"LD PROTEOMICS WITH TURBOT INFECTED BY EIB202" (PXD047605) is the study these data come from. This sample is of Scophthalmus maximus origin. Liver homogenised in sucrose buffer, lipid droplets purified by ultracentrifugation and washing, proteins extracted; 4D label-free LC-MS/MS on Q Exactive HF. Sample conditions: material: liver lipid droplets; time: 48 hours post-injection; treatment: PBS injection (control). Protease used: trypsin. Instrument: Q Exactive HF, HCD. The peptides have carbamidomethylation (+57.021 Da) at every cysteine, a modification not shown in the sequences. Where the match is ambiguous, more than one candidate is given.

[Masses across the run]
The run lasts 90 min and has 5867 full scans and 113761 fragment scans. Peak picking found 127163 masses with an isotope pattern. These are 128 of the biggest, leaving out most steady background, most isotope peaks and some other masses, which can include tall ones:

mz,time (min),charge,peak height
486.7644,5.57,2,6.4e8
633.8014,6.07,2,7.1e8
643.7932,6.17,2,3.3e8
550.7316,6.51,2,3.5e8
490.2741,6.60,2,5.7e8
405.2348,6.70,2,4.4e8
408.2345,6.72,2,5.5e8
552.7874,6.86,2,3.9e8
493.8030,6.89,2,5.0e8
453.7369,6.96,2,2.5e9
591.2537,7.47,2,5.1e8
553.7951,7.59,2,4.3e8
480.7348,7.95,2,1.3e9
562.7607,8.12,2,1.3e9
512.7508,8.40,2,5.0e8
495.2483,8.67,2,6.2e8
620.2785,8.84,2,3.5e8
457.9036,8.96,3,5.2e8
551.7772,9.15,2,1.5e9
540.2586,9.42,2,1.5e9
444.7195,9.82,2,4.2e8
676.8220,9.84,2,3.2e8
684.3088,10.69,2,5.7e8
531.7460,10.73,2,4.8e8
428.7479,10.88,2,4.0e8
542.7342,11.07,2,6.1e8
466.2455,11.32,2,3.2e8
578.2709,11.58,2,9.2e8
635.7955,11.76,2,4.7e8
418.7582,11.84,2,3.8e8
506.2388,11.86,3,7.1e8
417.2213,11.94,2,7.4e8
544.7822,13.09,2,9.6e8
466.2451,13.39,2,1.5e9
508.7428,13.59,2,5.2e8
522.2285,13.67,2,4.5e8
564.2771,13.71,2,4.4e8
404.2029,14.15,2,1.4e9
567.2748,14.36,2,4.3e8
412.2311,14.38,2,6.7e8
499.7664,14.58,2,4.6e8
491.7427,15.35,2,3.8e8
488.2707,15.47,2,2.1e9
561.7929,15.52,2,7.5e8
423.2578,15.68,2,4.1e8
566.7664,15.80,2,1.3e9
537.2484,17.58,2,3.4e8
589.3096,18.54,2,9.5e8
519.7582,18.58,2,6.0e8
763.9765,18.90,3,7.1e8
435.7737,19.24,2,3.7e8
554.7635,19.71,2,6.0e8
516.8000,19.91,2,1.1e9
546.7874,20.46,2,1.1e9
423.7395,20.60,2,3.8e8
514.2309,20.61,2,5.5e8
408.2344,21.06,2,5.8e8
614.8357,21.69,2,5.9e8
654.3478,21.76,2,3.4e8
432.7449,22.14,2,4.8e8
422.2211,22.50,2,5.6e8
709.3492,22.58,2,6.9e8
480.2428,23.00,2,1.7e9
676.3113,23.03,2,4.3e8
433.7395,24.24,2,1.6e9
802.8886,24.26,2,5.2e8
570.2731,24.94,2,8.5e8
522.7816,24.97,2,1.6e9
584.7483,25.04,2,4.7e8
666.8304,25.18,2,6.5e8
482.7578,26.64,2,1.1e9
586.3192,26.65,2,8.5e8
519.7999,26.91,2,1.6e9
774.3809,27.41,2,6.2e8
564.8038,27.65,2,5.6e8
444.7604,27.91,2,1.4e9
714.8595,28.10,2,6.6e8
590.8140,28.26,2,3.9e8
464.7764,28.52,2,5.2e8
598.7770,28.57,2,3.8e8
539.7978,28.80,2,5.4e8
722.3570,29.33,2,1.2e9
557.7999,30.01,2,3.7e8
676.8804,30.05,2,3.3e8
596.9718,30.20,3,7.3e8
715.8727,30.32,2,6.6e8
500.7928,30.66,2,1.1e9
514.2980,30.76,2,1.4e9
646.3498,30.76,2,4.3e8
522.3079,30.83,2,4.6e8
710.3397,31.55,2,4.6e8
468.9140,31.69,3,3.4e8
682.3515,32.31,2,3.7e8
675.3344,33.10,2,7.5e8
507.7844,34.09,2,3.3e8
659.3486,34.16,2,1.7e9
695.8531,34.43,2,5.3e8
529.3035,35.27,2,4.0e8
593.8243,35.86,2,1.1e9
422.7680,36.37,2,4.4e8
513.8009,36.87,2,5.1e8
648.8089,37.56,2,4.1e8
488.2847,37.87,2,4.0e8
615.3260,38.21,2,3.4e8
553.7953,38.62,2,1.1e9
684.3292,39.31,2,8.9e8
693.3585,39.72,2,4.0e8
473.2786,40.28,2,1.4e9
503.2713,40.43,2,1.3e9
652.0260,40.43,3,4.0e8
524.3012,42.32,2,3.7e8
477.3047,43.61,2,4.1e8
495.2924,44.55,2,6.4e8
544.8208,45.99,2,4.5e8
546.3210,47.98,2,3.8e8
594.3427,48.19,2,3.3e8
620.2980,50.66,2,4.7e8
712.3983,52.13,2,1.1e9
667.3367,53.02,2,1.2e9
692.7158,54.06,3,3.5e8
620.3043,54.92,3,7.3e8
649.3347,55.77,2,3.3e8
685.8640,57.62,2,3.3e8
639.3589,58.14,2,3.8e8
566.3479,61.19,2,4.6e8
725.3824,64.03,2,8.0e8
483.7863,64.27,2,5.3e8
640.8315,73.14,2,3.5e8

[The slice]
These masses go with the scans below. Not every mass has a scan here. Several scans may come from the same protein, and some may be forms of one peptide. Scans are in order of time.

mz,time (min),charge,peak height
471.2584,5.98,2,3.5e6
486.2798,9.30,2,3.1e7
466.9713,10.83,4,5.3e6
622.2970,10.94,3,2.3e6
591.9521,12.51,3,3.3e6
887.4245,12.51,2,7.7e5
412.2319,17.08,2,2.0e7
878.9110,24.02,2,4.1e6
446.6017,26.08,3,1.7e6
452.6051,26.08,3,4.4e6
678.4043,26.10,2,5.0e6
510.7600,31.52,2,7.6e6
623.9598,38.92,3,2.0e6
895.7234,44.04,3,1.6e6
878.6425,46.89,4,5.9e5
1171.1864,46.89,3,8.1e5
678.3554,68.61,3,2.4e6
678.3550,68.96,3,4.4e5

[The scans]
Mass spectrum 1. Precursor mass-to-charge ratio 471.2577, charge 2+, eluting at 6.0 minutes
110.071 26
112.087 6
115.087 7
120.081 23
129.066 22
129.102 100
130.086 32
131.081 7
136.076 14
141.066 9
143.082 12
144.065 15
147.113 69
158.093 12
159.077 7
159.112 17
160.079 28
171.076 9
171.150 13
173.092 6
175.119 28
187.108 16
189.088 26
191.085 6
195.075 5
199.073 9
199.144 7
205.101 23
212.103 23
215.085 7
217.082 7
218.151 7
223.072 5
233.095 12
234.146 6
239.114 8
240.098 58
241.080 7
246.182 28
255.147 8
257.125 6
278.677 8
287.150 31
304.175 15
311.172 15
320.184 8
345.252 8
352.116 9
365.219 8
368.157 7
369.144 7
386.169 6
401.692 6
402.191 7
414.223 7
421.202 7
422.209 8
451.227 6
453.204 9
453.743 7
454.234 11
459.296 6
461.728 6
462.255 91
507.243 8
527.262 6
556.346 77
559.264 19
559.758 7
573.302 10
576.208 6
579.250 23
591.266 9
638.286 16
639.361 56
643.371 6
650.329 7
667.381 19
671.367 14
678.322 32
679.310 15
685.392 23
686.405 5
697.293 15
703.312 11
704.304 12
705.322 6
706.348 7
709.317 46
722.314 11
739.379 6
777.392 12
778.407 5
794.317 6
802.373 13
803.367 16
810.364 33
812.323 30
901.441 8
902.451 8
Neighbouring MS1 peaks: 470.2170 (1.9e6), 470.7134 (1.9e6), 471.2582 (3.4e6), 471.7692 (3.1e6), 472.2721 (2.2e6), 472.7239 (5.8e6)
Possible peptides:
1) QQEPNVVK, very strong, 99%
Fragment annotation: 129.10 = y1-H2O; 130.09 = y1-NH3; 147.11 = y1; 239.11 = b2-H2O; 240.10 = b2-NH3; 246.18 = y2; 257.13 = b2; 278.68 = y5 2+; 311.17 = PNV internal; 345.25 = y3; 368.16 = b3-H2O; 369.14 = b3-NH3; 386.17 = b3; 459.30 = y4; 462.26 = precursor-H2O 2+; 556.35 = y5; 579.25 = b5-H2O; 667.38 = y6-H2O; 678.32 = b6-H2O; 679.31 = b6-NH3; 685.39 = y6; 777.39 = b7-H2O

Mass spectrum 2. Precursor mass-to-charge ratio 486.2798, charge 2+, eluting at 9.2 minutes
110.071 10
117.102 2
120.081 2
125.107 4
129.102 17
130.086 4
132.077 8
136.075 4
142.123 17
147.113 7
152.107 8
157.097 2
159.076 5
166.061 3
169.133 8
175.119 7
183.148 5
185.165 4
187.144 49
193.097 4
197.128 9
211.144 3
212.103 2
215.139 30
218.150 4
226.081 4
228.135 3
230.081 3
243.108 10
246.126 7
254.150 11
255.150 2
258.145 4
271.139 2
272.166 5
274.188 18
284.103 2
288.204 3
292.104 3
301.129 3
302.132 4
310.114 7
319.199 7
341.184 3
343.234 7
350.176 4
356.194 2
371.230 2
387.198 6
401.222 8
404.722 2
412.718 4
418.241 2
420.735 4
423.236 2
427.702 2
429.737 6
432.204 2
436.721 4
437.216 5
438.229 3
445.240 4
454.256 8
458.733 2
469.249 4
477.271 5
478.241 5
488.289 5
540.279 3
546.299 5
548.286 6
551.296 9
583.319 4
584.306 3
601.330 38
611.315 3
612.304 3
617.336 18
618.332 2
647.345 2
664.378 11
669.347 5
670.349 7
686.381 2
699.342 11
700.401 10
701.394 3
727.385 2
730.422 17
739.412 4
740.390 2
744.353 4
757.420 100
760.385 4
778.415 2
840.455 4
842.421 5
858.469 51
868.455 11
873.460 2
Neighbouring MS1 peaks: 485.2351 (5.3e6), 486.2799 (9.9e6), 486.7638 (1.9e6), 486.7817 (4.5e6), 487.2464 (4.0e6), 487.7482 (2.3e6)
Possible peptides:
1) LTGVNPATAK, very strong, 99%
Fragment annotation: 129.10 = y1-H2O; 130.09 = y1-NH3; 147.11 = y1; 157.10 = GV internal; 159.08 = TG internal; 187.14 = a2; 197.13 = b2-H2O; 212.10 = NP internal; 215.14 = b2; 218.15 = y2; 254.15 = b3-H2O; 258.15 = TGV internal; 271.14 = GVN internal; 319.20 = y3; 341.18 = PATA internal; 343.23 = a4; 371.23 = b4; 420.74 = y9-H2O 2+; 429.74 = y9 2+; 477.27 = precursor-H2O 2+; 583.32 = y6-H2O; 584.31 = y6-NH3; 601.33 = y6; 700.40 = y7; 739.41 = y8-H2O; 740.39 = y8-NH3; 757.42 = y8; 840.46 = y9-H2O; 858.47 = y9
Apparently also in the isolation window: NQIAQSGVR (2+, m/z 486.76): 175.12 = y1; 243.11 = b2; 274.19 = y2; 356.19 = b3; 418.24 = y4; 546.30 = y5; 617.34 = y6; 699.34 = b7; 730.42 = y7

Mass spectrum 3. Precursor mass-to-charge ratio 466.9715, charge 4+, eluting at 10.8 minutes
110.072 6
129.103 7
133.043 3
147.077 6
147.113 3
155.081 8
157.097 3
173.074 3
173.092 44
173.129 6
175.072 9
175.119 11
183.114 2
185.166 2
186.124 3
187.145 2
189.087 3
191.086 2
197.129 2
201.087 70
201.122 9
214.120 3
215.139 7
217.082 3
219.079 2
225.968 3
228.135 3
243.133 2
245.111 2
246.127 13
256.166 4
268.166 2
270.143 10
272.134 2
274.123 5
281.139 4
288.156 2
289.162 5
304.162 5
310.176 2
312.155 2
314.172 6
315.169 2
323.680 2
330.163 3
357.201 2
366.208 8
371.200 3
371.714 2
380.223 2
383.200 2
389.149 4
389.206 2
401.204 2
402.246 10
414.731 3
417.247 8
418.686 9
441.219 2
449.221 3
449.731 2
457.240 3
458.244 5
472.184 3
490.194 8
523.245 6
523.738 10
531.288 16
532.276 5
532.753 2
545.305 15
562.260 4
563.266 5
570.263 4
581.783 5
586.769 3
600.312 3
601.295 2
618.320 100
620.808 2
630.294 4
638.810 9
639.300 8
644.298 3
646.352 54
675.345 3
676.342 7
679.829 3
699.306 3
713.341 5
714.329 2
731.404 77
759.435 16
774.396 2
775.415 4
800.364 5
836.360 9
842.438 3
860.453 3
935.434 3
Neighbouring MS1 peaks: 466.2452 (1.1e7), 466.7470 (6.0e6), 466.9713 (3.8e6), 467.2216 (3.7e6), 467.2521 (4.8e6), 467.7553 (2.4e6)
Possible peptides:
1) CIDTVNVQVHEEHER, very strong, 99%
Fragment annotation: 110.07 = imm H; 133.04 = a1; 175.12 = y1; 246.13 = a2; 274.12 = b2; 304.16 = y2; 389.15 = b3; 418.69 = y6 2+; 441.22 = y3; 472.18 = b4-H2O; 490.19 = b4; 523.25 = y8-H2O 2+; 523.74 = y8-NH3 2+; 570.26 = y4; 581.78 = y9 2+; 630.29 = y10-NH3 2+; 638.81 = y10 2+; 639.30 = b11-H2O 2+; 679.83 = y11-NH3 2+; 699.31 = y5; 836.36 = y6; 935.43 = y7
Apparently also in the isolation window: AEISELNR (2+, m/z 466.24): 201.09 = b2; 289.16 = y2; 314.17 = b3; 401.20 = b4; 402.25 = y3; 531.29 = y4; 618.32 = y5; 731.40 = y6; 860.45 = y7

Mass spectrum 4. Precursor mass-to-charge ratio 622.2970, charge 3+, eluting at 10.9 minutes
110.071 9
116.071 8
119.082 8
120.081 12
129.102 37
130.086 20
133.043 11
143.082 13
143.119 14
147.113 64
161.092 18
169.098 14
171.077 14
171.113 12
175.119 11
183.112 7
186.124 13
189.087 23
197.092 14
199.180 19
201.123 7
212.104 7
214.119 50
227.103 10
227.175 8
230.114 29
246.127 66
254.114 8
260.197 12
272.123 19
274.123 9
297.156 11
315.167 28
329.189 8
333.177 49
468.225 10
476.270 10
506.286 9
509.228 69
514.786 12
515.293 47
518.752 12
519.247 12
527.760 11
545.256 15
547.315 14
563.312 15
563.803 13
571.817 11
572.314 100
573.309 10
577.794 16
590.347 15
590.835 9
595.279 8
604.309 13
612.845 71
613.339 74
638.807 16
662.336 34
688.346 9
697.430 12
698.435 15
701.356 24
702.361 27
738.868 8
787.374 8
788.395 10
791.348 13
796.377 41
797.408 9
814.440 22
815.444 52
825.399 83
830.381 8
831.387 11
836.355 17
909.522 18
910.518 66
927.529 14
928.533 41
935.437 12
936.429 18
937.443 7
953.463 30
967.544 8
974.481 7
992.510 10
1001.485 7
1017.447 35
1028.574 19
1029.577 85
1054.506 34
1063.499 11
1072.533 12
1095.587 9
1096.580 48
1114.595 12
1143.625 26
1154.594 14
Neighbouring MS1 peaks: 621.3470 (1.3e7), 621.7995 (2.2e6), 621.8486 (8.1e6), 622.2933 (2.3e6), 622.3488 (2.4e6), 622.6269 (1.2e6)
Same neutral mass as scan 3, at another charge and at about the same time. Recurring here: that scan's b2, y1, y6, y7 and y10 2+.
Possible peptides:
1) CIDTVNVQVHEEHER, strong, 90%
Fragment annotation: 110.07 = imm H; 133.04 = a1; 175.12 = y1; 246.13 = a2; 274.12 = b2; 468.23 = y7 2+; 638.81 = y10 2+; 688.35 = y11 2+; 738.87 = y12 2+; 787.37 = y13-H2O 2+; 796.38 = y13 2+; 836.36 = y6; 935.44 = y7; 1063.50 = y8
Apparently also in the isolation window: VNTLIRPDGEK (2+, m/z 621.35): 147.11 = y1; 214.12 = b2; 315.17 = b3; 333.18 = y3; 545.26 = y5; 701.36 = y6; 814.44 = y7; 909.52 = b8; 927.53 = y8; 1028.57 = y9; 1095.59 = b10

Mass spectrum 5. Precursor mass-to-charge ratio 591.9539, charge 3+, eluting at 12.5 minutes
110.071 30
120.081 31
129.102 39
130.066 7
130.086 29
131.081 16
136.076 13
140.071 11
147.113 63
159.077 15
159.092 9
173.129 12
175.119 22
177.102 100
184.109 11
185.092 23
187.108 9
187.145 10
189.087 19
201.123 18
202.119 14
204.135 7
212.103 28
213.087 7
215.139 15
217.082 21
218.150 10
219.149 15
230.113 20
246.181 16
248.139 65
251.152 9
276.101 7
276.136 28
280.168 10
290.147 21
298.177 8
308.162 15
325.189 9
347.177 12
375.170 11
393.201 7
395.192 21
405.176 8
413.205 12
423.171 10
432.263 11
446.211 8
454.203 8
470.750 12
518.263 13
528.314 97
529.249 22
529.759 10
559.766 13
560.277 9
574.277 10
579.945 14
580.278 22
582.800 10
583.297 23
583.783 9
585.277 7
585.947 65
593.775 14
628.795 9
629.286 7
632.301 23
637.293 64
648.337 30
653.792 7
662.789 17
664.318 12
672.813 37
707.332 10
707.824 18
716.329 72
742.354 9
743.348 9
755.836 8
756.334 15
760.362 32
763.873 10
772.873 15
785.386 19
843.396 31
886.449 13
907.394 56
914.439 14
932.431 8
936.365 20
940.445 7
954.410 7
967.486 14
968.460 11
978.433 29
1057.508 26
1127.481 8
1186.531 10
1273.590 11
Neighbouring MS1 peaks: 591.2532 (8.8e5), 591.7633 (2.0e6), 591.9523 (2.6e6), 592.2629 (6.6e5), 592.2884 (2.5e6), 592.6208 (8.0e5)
Possible peptides:
1) QTISASEGNTHSEWVK, very strong, 99%
Fragment annotation: 110.07 = imm H; 129.10 = y1-H2O; 130.09 = y1-NH3; 147.11 = y1; 159.09 = imm W; 202.12 = a2; 212.10 = b2-H2O; 213.09 = b2-NH3; 230.11 = b2; 246.18 = y2; 325.19 = b3-H2O; 393.20 = y6 2+; 413.21 = b4-NH3; 432.26 = y3; 529.25 = y9 2+; 585.95 = precursor-H2O 3+; 593.78 = y10 2+; 637.29 = y11 2+; 648.34 = y5; 662.79 = b13-H2O 2+; 672.81 = y12 2+; 707.33 = y13-H2O 2+; 707.82 = y13-NH3 2+; 716.33 = y13 2+; 755.84 = b14-H2O 2+; 756.33 = b14-NH3 2+; 763.87 = y14-H2O 2+; 772.87 = y14 2+; 785.39 = y6; 886.45 = y7; 1057.51 = y9; 1186.53 = y10; 1273.59 = y11

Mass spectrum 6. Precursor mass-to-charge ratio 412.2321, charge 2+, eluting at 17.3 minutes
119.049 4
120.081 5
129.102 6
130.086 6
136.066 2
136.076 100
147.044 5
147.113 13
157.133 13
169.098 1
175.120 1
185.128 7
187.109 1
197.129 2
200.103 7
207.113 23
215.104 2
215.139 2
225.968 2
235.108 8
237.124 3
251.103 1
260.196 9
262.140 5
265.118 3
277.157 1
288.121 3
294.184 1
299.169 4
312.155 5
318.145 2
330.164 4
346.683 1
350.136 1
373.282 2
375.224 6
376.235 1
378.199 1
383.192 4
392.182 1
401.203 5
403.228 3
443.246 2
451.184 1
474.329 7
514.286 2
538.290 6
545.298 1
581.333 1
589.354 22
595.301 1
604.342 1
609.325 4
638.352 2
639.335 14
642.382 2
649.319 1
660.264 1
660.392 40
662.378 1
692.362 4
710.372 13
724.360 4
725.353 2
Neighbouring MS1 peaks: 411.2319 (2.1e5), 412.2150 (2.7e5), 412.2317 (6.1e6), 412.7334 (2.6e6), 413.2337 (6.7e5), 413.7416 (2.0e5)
Possible peptides:
1) YADTLIK, very strong, 98%
Fragment annotation: 129.10 = y1-H2O; 130.09 = y1-NH3; 136.08 = imm Y; 147.11 = y1; 197.13 = TL-H2O internal; 207.11 = a2; 215.14 = TL internal; 235.11 = b2; 260.20 = y2; 288.12 = ADT internal; 312.16 = DTL-H2O internal; 330.16 = DTL internal; 350.14 = b3; 373.28 = y3; 401.20 = ADTL internal; 403.23 = precursor-H2O 2+; 451.18 = b4; 474.33 = y4; 589.35 = y5; 642.38 = y6-H2O; 660.39 = y6

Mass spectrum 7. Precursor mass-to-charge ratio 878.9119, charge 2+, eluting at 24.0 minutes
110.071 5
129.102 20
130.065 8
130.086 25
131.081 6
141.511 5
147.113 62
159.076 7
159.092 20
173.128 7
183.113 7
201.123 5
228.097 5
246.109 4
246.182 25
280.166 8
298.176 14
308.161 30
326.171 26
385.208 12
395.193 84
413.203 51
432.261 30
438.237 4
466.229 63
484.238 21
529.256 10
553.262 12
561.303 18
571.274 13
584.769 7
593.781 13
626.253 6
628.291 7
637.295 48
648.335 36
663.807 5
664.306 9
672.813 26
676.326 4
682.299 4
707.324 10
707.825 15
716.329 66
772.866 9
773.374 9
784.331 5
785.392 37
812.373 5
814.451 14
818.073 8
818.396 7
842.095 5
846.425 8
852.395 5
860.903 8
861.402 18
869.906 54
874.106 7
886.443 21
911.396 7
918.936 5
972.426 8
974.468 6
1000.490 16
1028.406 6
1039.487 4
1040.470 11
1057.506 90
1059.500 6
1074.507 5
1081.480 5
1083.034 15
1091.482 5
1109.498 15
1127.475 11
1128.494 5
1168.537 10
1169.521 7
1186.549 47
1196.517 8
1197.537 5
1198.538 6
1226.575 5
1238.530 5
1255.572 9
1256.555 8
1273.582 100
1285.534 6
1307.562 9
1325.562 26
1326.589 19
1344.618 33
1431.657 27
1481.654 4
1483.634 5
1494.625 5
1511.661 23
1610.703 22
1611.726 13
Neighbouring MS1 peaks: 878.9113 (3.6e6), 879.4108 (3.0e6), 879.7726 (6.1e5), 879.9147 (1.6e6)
Compared with scan 5, this peptide measures about 17.03 Da lighter. Recurring here: scan 5's y9 2+, y10, y10 2+, y11, y11 2+, y12 2+, y13 2+ and y14 2+.
Possible peptides:
1) (-17.03)-QTISASEGNTHSEWVK, very strong, 99%
Fragment annotation: 110.07 = imm H; 129.10 = y1-H2O; 130.09 = y1-NH3; 131.08 = SA-CO internal; 147.11 = y1; 159.08 = SA internal; 159.09 = imm W; 173.13 = IS-CO internal; 183.11 = IS-H2O internal; 201.12 = IS internal; 228.10 = SAS-H2O internal; 246.11 = SAS internal; 246.18 = y2; 298.18 = a3; 308.16 = b3-H2O; 326.17 = b3; 385.21 = a4; 395.19 = b4-H2O; 413.20 = b4; 432.26 = y3; 466.23 = b5-H2O; 484.24 = b5; 529.26 = y9 2+; 553.26 = b6-H2O; 561.30 = y4; 571.27 = b6; 584.77 = y10-H2O 2+; 593.78 = y10 2+; 628.29 = y11-H2O 2+; 637.30 = y11 2+; 648.34 = y5; 663.81 = y12-H2O 2+; 664.31 = y12-NH3 2+; 672.81 = y12 2+; 682.30 = b7-H2O; 707.32 = y13-H2O 2+; 707.83 = y13-H2O 2+ M+1; 716.33 = y13 2+; 772.87 = y14 2+; 773.37 = y14 2+ M+1; 785.39 = y6; 869.91 = precursor-H2O 2+; 886.44 = y7; 972.43 = b10; 1000.49 = y8; 1039.49 = y9-H2O; 1057.51 = y9; 1091.48 = b11-H2O; 1168.54 = y10-H2O; 1169.52 = y10-NH3; 1186.55 = y10; 1196.52 = b12; 1255.57 = y11-H2O; 1256.56 = y11-NH3; 1273.58 = y11; 1307.56 = b13-H2O; 1325.56 = b13; 1344.62 = y12; 1431.66 = y13; 1494.63 = b14-NH3; 1610.70 = b15

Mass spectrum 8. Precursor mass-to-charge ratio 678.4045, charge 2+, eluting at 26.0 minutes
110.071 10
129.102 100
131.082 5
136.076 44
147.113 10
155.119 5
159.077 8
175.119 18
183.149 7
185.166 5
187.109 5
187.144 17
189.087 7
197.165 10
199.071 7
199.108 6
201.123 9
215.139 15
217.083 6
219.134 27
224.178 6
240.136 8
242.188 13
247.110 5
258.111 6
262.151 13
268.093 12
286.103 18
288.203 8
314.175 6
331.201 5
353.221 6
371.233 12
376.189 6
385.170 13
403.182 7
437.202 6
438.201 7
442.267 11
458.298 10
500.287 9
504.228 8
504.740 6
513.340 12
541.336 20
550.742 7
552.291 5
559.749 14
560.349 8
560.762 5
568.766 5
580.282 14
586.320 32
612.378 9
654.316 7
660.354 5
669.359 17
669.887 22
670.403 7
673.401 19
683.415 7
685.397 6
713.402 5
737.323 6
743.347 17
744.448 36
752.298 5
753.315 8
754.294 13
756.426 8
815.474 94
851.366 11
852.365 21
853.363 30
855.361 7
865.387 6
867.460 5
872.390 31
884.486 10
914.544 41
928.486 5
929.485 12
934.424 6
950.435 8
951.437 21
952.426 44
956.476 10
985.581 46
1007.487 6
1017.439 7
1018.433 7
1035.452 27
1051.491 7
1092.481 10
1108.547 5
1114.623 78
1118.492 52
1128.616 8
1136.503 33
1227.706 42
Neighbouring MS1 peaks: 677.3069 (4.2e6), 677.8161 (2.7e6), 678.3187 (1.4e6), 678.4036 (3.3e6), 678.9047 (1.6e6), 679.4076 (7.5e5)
Possible peptides:
1) KLEAVAAINTAVR, very strong, 99%
Fragment annotation: 175.12 = y1; 224.18 = b2-H2O; 242.19 = b2; 353.22 = b3-H2O; 371.23 = b3; 442.27 = b4; 513.34 = a5; 541.34 = b5; 612.38 = b6; 669.89 = precursor-NH3 2+; 673.40 = y6; 683.42 = b7; 815.47 = y8; 914.54 = y9; 985.58 = y10; 1114.62 = y11; 1227.71 = y12

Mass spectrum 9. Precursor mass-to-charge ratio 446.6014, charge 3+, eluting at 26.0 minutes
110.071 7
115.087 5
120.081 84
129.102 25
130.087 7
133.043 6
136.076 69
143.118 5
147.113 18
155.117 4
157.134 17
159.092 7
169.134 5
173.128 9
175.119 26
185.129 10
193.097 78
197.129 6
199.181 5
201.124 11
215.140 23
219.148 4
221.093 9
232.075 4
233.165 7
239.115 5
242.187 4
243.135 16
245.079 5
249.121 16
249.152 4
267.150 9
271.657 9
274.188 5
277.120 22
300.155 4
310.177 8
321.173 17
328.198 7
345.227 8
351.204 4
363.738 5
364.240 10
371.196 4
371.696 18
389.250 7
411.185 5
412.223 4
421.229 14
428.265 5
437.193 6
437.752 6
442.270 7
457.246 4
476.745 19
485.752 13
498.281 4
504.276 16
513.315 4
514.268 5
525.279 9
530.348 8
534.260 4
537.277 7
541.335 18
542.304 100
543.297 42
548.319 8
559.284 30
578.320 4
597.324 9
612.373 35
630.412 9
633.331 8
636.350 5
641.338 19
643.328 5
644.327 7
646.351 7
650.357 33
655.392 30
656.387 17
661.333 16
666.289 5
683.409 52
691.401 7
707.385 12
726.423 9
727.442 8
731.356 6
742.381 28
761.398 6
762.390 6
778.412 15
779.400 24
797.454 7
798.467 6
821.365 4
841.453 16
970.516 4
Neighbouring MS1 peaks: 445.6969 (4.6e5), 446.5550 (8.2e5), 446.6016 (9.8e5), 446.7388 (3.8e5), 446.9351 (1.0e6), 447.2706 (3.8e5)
Compared with scan 8, this peptide measures about 18.01 Da lighter. Recurring here: that scan's b2, b4, b5, b6, b7 and y1. Moved by the same mass: that scan's y6 to 655.39, y8 to 797.45.
Possible peptides:
1) KLEAVAAINT(-18.01)AVR, strong, 90%
Fragment annotation: 175.12 = y1; 242.19 = b2; 271.66 = y5 2+; 274.19 = y2; 300.16 = EAV internal; 328.20 = y6 2+; 345.23 = y3; 371.20 = EAVA internal; 428.27 = y4; 442.27 = b4; 525.28 = y5-NH3; 541.34 = b5; 542.30 = y5; 612.37 = b6; 655.39 = y6; 683.41 = b7; 726.42 = y7; 797.45 = y8

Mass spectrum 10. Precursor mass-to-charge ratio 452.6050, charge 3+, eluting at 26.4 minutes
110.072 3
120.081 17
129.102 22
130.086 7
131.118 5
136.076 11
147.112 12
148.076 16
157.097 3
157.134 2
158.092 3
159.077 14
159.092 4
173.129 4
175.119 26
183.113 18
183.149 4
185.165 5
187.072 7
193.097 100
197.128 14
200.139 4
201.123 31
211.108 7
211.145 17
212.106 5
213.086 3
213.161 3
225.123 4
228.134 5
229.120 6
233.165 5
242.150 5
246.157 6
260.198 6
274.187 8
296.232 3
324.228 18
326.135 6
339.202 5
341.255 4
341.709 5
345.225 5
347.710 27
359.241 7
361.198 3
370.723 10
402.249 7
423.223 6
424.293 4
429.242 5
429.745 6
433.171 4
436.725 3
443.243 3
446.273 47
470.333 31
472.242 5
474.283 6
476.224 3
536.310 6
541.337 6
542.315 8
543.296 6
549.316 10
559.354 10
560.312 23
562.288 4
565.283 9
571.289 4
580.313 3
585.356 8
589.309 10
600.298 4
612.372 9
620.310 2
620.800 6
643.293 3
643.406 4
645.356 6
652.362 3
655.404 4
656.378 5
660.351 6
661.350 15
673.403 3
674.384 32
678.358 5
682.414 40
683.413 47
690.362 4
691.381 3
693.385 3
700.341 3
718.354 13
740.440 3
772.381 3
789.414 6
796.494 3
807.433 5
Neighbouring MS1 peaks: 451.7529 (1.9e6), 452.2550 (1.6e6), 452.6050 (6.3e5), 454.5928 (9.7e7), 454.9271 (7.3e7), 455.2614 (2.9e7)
The same neutral mass as scan 8, at another charge and at about the same time. Shared peaks include that scan's b5, b6, b7, y1 and y6.
Possible peptides:
1) KLEAVAAINTAVR, very strong, 99%
Fragment annotation: 158.09 = y1-NH3; 175.12 = y1; 242.15 = AVA internal; 274.19 = y2; 345.23 = y3; 429.24 = y4-NH3; 446.27 = y4; 541.34 = b5; 543.30 = y5-NH3; 560.31 = y5; 612.37 = b6; 656.38 = y6-NH3; 673.40 = y6; 683.41 = b7; 796.49 = b8

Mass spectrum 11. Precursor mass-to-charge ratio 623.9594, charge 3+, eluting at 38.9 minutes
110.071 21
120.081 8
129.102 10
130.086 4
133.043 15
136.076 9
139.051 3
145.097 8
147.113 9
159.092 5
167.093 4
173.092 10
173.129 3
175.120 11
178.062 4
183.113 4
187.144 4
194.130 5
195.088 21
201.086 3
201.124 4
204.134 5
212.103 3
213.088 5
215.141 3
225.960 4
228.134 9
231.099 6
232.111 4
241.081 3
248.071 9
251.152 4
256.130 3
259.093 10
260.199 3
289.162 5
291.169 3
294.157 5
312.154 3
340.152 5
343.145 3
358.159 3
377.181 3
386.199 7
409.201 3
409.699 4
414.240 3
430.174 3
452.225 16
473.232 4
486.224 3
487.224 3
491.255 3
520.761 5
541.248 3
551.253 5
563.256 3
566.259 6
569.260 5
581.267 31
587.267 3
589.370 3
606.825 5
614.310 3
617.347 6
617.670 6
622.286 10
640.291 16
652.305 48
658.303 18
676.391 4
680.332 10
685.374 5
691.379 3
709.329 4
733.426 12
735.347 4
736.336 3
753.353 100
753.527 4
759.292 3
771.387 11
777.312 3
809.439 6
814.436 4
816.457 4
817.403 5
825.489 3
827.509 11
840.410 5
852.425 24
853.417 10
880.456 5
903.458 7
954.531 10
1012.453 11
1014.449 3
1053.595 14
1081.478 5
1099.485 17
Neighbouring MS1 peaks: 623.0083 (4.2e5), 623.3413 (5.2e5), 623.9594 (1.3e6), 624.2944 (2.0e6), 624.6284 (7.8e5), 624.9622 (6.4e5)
Possible peptides:
1) EEVQTAISCVTAEYNR, very strong, 99%
Fragment annotation: 133.04 = imm C(cam); 136.08 = imm Y; 145.10 = TA-CO internal; 173.09 = TA internal; 173.13 = IS-CO internal; 175.12 = y1; 183.11 = IS-H2O internal; 201.09 = AE internal; 201.12 = IS internal; 228.13 = VQ internal; 231.10 = a2; 241.08 = b2-H2O; 248.07 = SC internal; 259.09 = b2; 289.16 = y2; 340.15 = b3-H2O; 358.16 = b3; 377.18 = y6 2+; 452.23 = y3; 486.22 = b4; 563.26 = y4-H2O; 569.26 = b5-H2O; 581.27 = y4; 587.27 = b5; 640.29 = b6-H2O; 652.31 = y5; 658.30 = b6; 735.35 = y6-H2O; 753.35 = y6; 771.39 = b7; 840.41 = b8-H2O; 852.43 = y7; 1012.45 = y8; 1081.48 = y9-H2O; 1099.49 = y9

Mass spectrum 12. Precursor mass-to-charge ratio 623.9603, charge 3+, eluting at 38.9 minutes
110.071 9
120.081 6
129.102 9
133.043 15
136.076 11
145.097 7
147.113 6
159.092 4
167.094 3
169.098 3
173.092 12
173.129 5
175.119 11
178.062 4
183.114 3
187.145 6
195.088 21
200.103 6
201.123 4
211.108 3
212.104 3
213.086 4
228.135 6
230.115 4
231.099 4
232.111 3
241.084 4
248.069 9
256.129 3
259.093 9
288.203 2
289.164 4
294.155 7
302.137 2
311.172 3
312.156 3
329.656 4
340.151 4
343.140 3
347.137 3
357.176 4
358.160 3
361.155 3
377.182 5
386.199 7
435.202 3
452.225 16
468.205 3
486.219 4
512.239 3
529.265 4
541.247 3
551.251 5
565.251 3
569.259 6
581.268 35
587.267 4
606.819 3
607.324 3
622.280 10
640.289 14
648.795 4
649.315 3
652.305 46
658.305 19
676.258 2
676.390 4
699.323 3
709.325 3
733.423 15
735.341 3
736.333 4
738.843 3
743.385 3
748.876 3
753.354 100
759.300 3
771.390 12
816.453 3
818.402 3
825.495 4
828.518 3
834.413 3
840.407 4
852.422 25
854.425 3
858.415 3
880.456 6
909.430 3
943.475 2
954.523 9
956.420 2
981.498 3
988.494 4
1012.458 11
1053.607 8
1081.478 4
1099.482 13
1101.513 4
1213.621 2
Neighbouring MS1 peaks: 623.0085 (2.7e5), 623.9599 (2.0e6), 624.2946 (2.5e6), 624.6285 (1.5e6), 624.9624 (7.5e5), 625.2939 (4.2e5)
The same precursor as scan 11 and at about the same time. Recurring here: scan 11's y3, y4, y5, y6, y6 2+, y7, y8 and y9.
Possible peptides:
1) EEVQTAISCVTAEYNR, very strong, 99%
Fragment annotation: 133.04 = imm C(cam); 136.08 = imm Y; 145.10 = TA-CO internal; 173.09 = TA internal; 173.13 = IS-CO internal; 175.12 = y1; 183.11 = IS-H2O internal; 201.12 = IS internal; 212.10 = QT-H2O internal; 228.14 = VQ internal; 230.12 = QT internal; 231.10 = a2; 241.08 = b2-H2O; 248.07 = SC internal; 259.09 = b2; 289.16 = y2; 302.14 = TAE internal; 340.15 = b3-H2O; 347.14 = SCV internal; 357.18 = EVQ internal; 358.16 = b3; 361.16 = ISC internal; 377.18 = y6 2+; 435.20 = y3-NH3; 452.23 = y3; 468.21 = b4-H2O; 486.22 = b4; 541.25 = y9-H2O 2+; 569.26 = b5-H2O; 581.27 = y4; 587.27 = b5; 640.29 = b6-H2O; 652.31 = y5; 658.31 = b6; 735.34 = y6-H2O; 736.33 = y6-NH3; 753.35 = y6; 771.39 = b7; 834.41 = y7-H2O; 840.41 = b8-H2O; 852.42 = y7; 858.42 = b8; 1012.46 = y8; 1081.48 = y9-H2O; 1099.48 = y9

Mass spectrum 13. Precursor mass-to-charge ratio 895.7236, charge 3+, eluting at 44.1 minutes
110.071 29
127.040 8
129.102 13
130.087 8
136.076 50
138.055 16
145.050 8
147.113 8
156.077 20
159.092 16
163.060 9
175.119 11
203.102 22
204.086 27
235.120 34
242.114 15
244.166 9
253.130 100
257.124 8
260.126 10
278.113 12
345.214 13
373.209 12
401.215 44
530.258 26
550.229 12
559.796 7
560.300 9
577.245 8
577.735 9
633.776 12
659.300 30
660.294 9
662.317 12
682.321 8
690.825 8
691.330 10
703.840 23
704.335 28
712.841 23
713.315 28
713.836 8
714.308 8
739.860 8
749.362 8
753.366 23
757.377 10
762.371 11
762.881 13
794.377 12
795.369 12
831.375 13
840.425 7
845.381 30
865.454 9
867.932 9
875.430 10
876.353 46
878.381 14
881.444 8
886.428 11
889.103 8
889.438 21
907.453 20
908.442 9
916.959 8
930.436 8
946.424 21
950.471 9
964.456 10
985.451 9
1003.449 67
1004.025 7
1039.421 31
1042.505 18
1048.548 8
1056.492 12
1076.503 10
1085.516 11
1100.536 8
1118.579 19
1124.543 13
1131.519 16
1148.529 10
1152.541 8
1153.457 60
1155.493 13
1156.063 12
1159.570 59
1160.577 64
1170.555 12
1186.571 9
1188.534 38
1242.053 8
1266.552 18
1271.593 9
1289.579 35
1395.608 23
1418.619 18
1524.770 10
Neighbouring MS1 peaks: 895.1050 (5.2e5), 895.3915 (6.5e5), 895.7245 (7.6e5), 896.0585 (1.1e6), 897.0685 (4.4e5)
Possible peptides:
1) DRYDYYYNLETGQGTWEEPER picked at isotope +1, very strong, 99%
Fragment annotation: 136.08 = imm Y; 159.09 = imm W; 175.12 = y1; 257.12 = y4-NH3 2+; 401.22 = y3; 530.26 = y4; 550.23 = b4; 633.78 = b9 2+; 659.30 = y5; 845.38 = y6; 876.35 = b6; 946.42 = y7; 985.45 = y8-H2O; 1003.45 = y8; 1039.42 = b7; 1131.52 = y9; 1153.46 = b8; 1188.53 = y10; 1266.55 = b9; 1289.58 = y11; 1418.62 = y12

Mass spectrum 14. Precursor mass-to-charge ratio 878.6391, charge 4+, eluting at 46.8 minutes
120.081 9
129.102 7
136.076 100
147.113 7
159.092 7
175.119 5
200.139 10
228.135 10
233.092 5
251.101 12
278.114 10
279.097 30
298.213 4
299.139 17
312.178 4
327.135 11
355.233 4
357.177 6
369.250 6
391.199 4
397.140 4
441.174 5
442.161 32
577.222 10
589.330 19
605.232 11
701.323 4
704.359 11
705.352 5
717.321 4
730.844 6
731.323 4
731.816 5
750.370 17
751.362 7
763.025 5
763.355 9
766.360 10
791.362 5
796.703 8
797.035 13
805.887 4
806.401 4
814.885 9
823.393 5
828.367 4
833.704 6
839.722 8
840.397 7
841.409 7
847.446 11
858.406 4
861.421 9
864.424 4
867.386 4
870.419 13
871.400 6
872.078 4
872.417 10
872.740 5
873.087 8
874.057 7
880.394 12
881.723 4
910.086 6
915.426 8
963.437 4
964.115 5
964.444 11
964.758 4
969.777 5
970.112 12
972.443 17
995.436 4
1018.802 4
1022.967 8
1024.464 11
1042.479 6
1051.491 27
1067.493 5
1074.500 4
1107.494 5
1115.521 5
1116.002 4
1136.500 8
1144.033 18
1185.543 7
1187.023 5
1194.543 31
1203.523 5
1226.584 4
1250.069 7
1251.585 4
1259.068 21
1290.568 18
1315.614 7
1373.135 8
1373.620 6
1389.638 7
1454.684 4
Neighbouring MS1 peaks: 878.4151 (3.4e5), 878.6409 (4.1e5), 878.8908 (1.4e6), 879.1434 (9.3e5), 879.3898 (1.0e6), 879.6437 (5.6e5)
Possible peptides:
1) YDYYYNLETGQGTWEEPERFEHN(+0.98)GGQLSK, very strong, 98%
Fragment annotation: 120.08 = imm F; 129.10 = y1-H2O; 136.08 = imm Y; 147.11 = y1; 159.09 = imm W; 200.14 = NL-CO internal; 228.14 = NL internal; 251.10 = a2; 278.11 = YN internal; 279.10 = b2; 299.14 = YY-CO internal; 327.14 = YY internal; 357.18 = NLE internal; 391.20 = YNL internal; 442.16 = b3; 589.33 = y6; 605.23 = b4; 701.32 = y18 3+; 704.36 = y7; 750.37 = y13 2+; 763.03 = y20 3+; 763.36 = y20 3+ M+1; 796.70 = y21 3+; 797.04 = y21 3+ M+1; 805.89 = y14-H2O 2+; 814.89 = y14 2+; 823.39 = y8-H2O; 839.72 = y22 3+; 841.41 = y8; 870.42 = y15-H2O 2+; 915.43 = y24 3+; 963.44 = y16-H2O 2+; 969.78 = y25 3+; 970.11 = y25 3+ M+1; 972.44 = y16 2+; 1022.97 = y17 2+; 1042.48 = y18-H2O 2+; 1051.49 = y18 2+; 1115.52 = y19 2+; 1144.03 = y20 2+; 1185.54 = y21-H2O 2+; 1194.54 = y21 2+; 1250.07 = y22-H2O 2+; 1259.07 = y22 2+; 1315.61 = y23 2+

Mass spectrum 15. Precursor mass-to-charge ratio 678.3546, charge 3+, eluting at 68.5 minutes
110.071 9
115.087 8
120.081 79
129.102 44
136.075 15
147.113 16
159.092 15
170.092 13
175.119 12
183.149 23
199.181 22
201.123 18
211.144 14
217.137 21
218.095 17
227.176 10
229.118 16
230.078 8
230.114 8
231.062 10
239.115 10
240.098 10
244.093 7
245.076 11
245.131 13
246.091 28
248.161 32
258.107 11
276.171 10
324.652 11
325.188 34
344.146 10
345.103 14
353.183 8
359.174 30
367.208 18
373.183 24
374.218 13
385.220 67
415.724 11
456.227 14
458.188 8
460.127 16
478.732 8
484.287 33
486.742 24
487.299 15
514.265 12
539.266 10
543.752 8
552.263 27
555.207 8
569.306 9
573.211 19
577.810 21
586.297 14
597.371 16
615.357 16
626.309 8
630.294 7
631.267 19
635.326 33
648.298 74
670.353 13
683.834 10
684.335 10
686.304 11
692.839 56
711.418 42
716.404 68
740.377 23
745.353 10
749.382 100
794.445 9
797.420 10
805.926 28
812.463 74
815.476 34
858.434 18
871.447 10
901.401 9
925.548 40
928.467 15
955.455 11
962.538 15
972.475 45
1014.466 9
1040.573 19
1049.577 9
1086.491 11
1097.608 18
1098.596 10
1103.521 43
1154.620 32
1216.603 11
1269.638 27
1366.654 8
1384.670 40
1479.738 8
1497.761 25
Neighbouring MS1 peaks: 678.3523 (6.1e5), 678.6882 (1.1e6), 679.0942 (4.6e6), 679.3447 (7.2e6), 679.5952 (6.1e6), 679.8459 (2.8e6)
Possible peptides:
1) EQLWLANESFVTQLQAR, very strong, 99%
Fragment annotation: 120.08 = imm F; 159.09 = imm W; 175.12 = y1; 230.11 = a2; 240.10 = b2-H2O; 258.11 = b2; 353.18 = b3-H2O; 374.22 = y3; 487.30 = y4; 539.27 = b4-H2O; 615.36 = y5; 670.35 = b5; 716.40 = y6; 815.48 = y7; 962.54 = y8; 1049.58 = y9

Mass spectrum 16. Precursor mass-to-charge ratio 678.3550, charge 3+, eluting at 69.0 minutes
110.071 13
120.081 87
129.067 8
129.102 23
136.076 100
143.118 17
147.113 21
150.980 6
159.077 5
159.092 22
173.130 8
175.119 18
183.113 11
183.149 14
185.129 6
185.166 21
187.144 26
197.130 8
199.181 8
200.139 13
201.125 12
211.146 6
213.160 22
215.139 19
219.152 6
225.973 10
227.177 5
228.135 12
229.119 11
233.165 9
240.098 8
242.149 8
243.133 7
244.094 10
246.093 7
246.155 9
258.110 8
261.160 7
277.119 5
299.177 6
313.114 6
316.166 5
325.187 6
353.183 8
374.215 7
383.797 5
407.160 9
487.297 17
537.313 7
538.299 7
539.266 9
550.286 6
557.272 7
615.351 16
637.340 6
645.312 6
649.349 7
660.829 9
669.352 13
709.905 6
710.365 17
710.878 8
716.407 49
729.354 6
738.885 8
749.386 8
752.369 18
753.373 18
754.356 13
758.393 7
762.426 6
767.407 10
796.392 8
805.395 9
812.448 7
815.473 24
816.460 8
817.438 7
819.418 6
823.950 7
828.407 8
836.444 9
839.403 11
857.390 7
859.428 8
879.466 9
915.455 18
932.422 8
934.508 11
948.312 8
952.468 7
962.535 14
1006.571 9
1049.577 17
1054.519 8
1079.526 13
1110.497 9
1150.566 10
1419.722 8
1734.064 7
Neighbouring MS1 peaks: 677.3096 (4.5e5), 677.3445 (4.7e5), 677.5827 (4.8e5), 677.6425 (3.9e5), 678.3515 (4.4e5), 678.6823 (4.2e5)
The same precursor as scan 15 and at about the same time. The peaks in common include scan 15's y1, y3, y4, y5, y6, y7, y8 and y9.
Possible peptides:
1) EQLWLANESFVTQLQAR, very strong, 99%
Fragment annotation: 120.08 = imm F; 159.09 = imm W; 175.12 = y1; 240.10 = b2-H2O; 246.16 = y2; 258.11 = b2; 353.18 = b3-H2O; 374.22 = y3; 487.30 = y4; 539.27 = b4-H2O; 557.27 = b4; 615.35 = y5; 716.41 = y6; 738.89 = y13 2+; 815.47 = y7; 879.47 = y15-H2O 2+; 962.54 = y8; 1049.58 = y9

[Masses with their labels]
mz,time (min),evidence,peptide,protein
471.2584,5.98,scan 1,QQEPNVVK,Proteinase-activated receptor 1 (A0A2U9BTT9)
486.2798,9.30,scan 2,LTGVNPATAK,Proteinase-activated receptor 1 (A0A2U9BTT9)
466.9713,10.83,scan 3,CIDTVNVQVHEEHER,Proteinase-activated receptor 1 (A0A2U9BTT9)
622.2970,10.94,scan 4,CIDTVNVQVHEEHER,Proteinase-activated receptor 1 (A0A2U9BTT9)
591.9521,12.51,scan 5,QTISASEGNTHSEWVK,Proteinase-activated receptor 1 (A0A2U9BTT9)
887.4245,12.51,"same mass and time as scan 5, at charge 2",QTISASEGNTHSEWVK,Proteinase-activated receptor 1 (A0A2U9BTT9)
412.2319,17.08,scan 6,YADTLIK,Proteinase-activated receptor 1 (A0A2U9BTT9)
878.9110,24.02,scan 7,(-17.03)-QTISASEGNTHSEWVK,Proteinase-activated receptor 1 (A0A2U9BTT9)
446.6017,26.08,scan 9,KLEAVAAINT(-18.01)AVR,Proteinase-activated receptor 1 (A0A2U9BTT9)
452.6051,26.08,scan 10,KLEAVAAINTAVR,Proteinase-activated receptor 1 (A0A2U9BTT9)
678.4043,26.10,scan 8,KLEAVAAINTAVR,Proteinase-activated receptor 1 (A0A2U9BTT9)
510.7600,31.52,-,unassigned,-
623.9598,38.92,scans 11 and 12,EEVQTAISCVTAEYNR,Proteinase-activated receptor 1 (A0A2U9BTT9)
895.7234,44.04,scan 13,DRYDYYYNLETGQGTWEEPER picked at isotope +1,Proteinase-activated receptor 1 (A0A2U9BTT9)
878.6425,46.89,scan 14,YDYYYNLETGQGTWEEPERFEHN(+0.98)GGQLSK,Proteinase-activated receptor 1 (A0A2U9BTT9)
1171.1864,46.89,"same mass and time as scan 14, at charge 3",YDYYYNLETGQGTWEEPERFEHN(+0.98)GGQLSK,Proteinase-activated receptor 1 (A0A2U9BTT9)
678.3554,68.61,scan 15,EQLWLANESFVTQLQAR,Proteinase-activated receptor 1 (A0A2U9BTT9)
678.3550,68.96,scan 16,EQLWLANESFVTQLQAR,Proteinase-activated receptor 1 (A0A2U9BTT9)

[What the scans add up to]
- Scans 1, 2, 3, 4, 5, 6, 7, 8, 9, 10, 11, 12, 13, 14, 15 and 16: 10 peptides of Proteinase-activated receptor 1 (SMAX5B_011039, A0A2U9BTT9). These scans cover residues 387-399, 496-502, 523-537, 567-576, 671-686, 691-754 and 773-780 of its 2052 residues.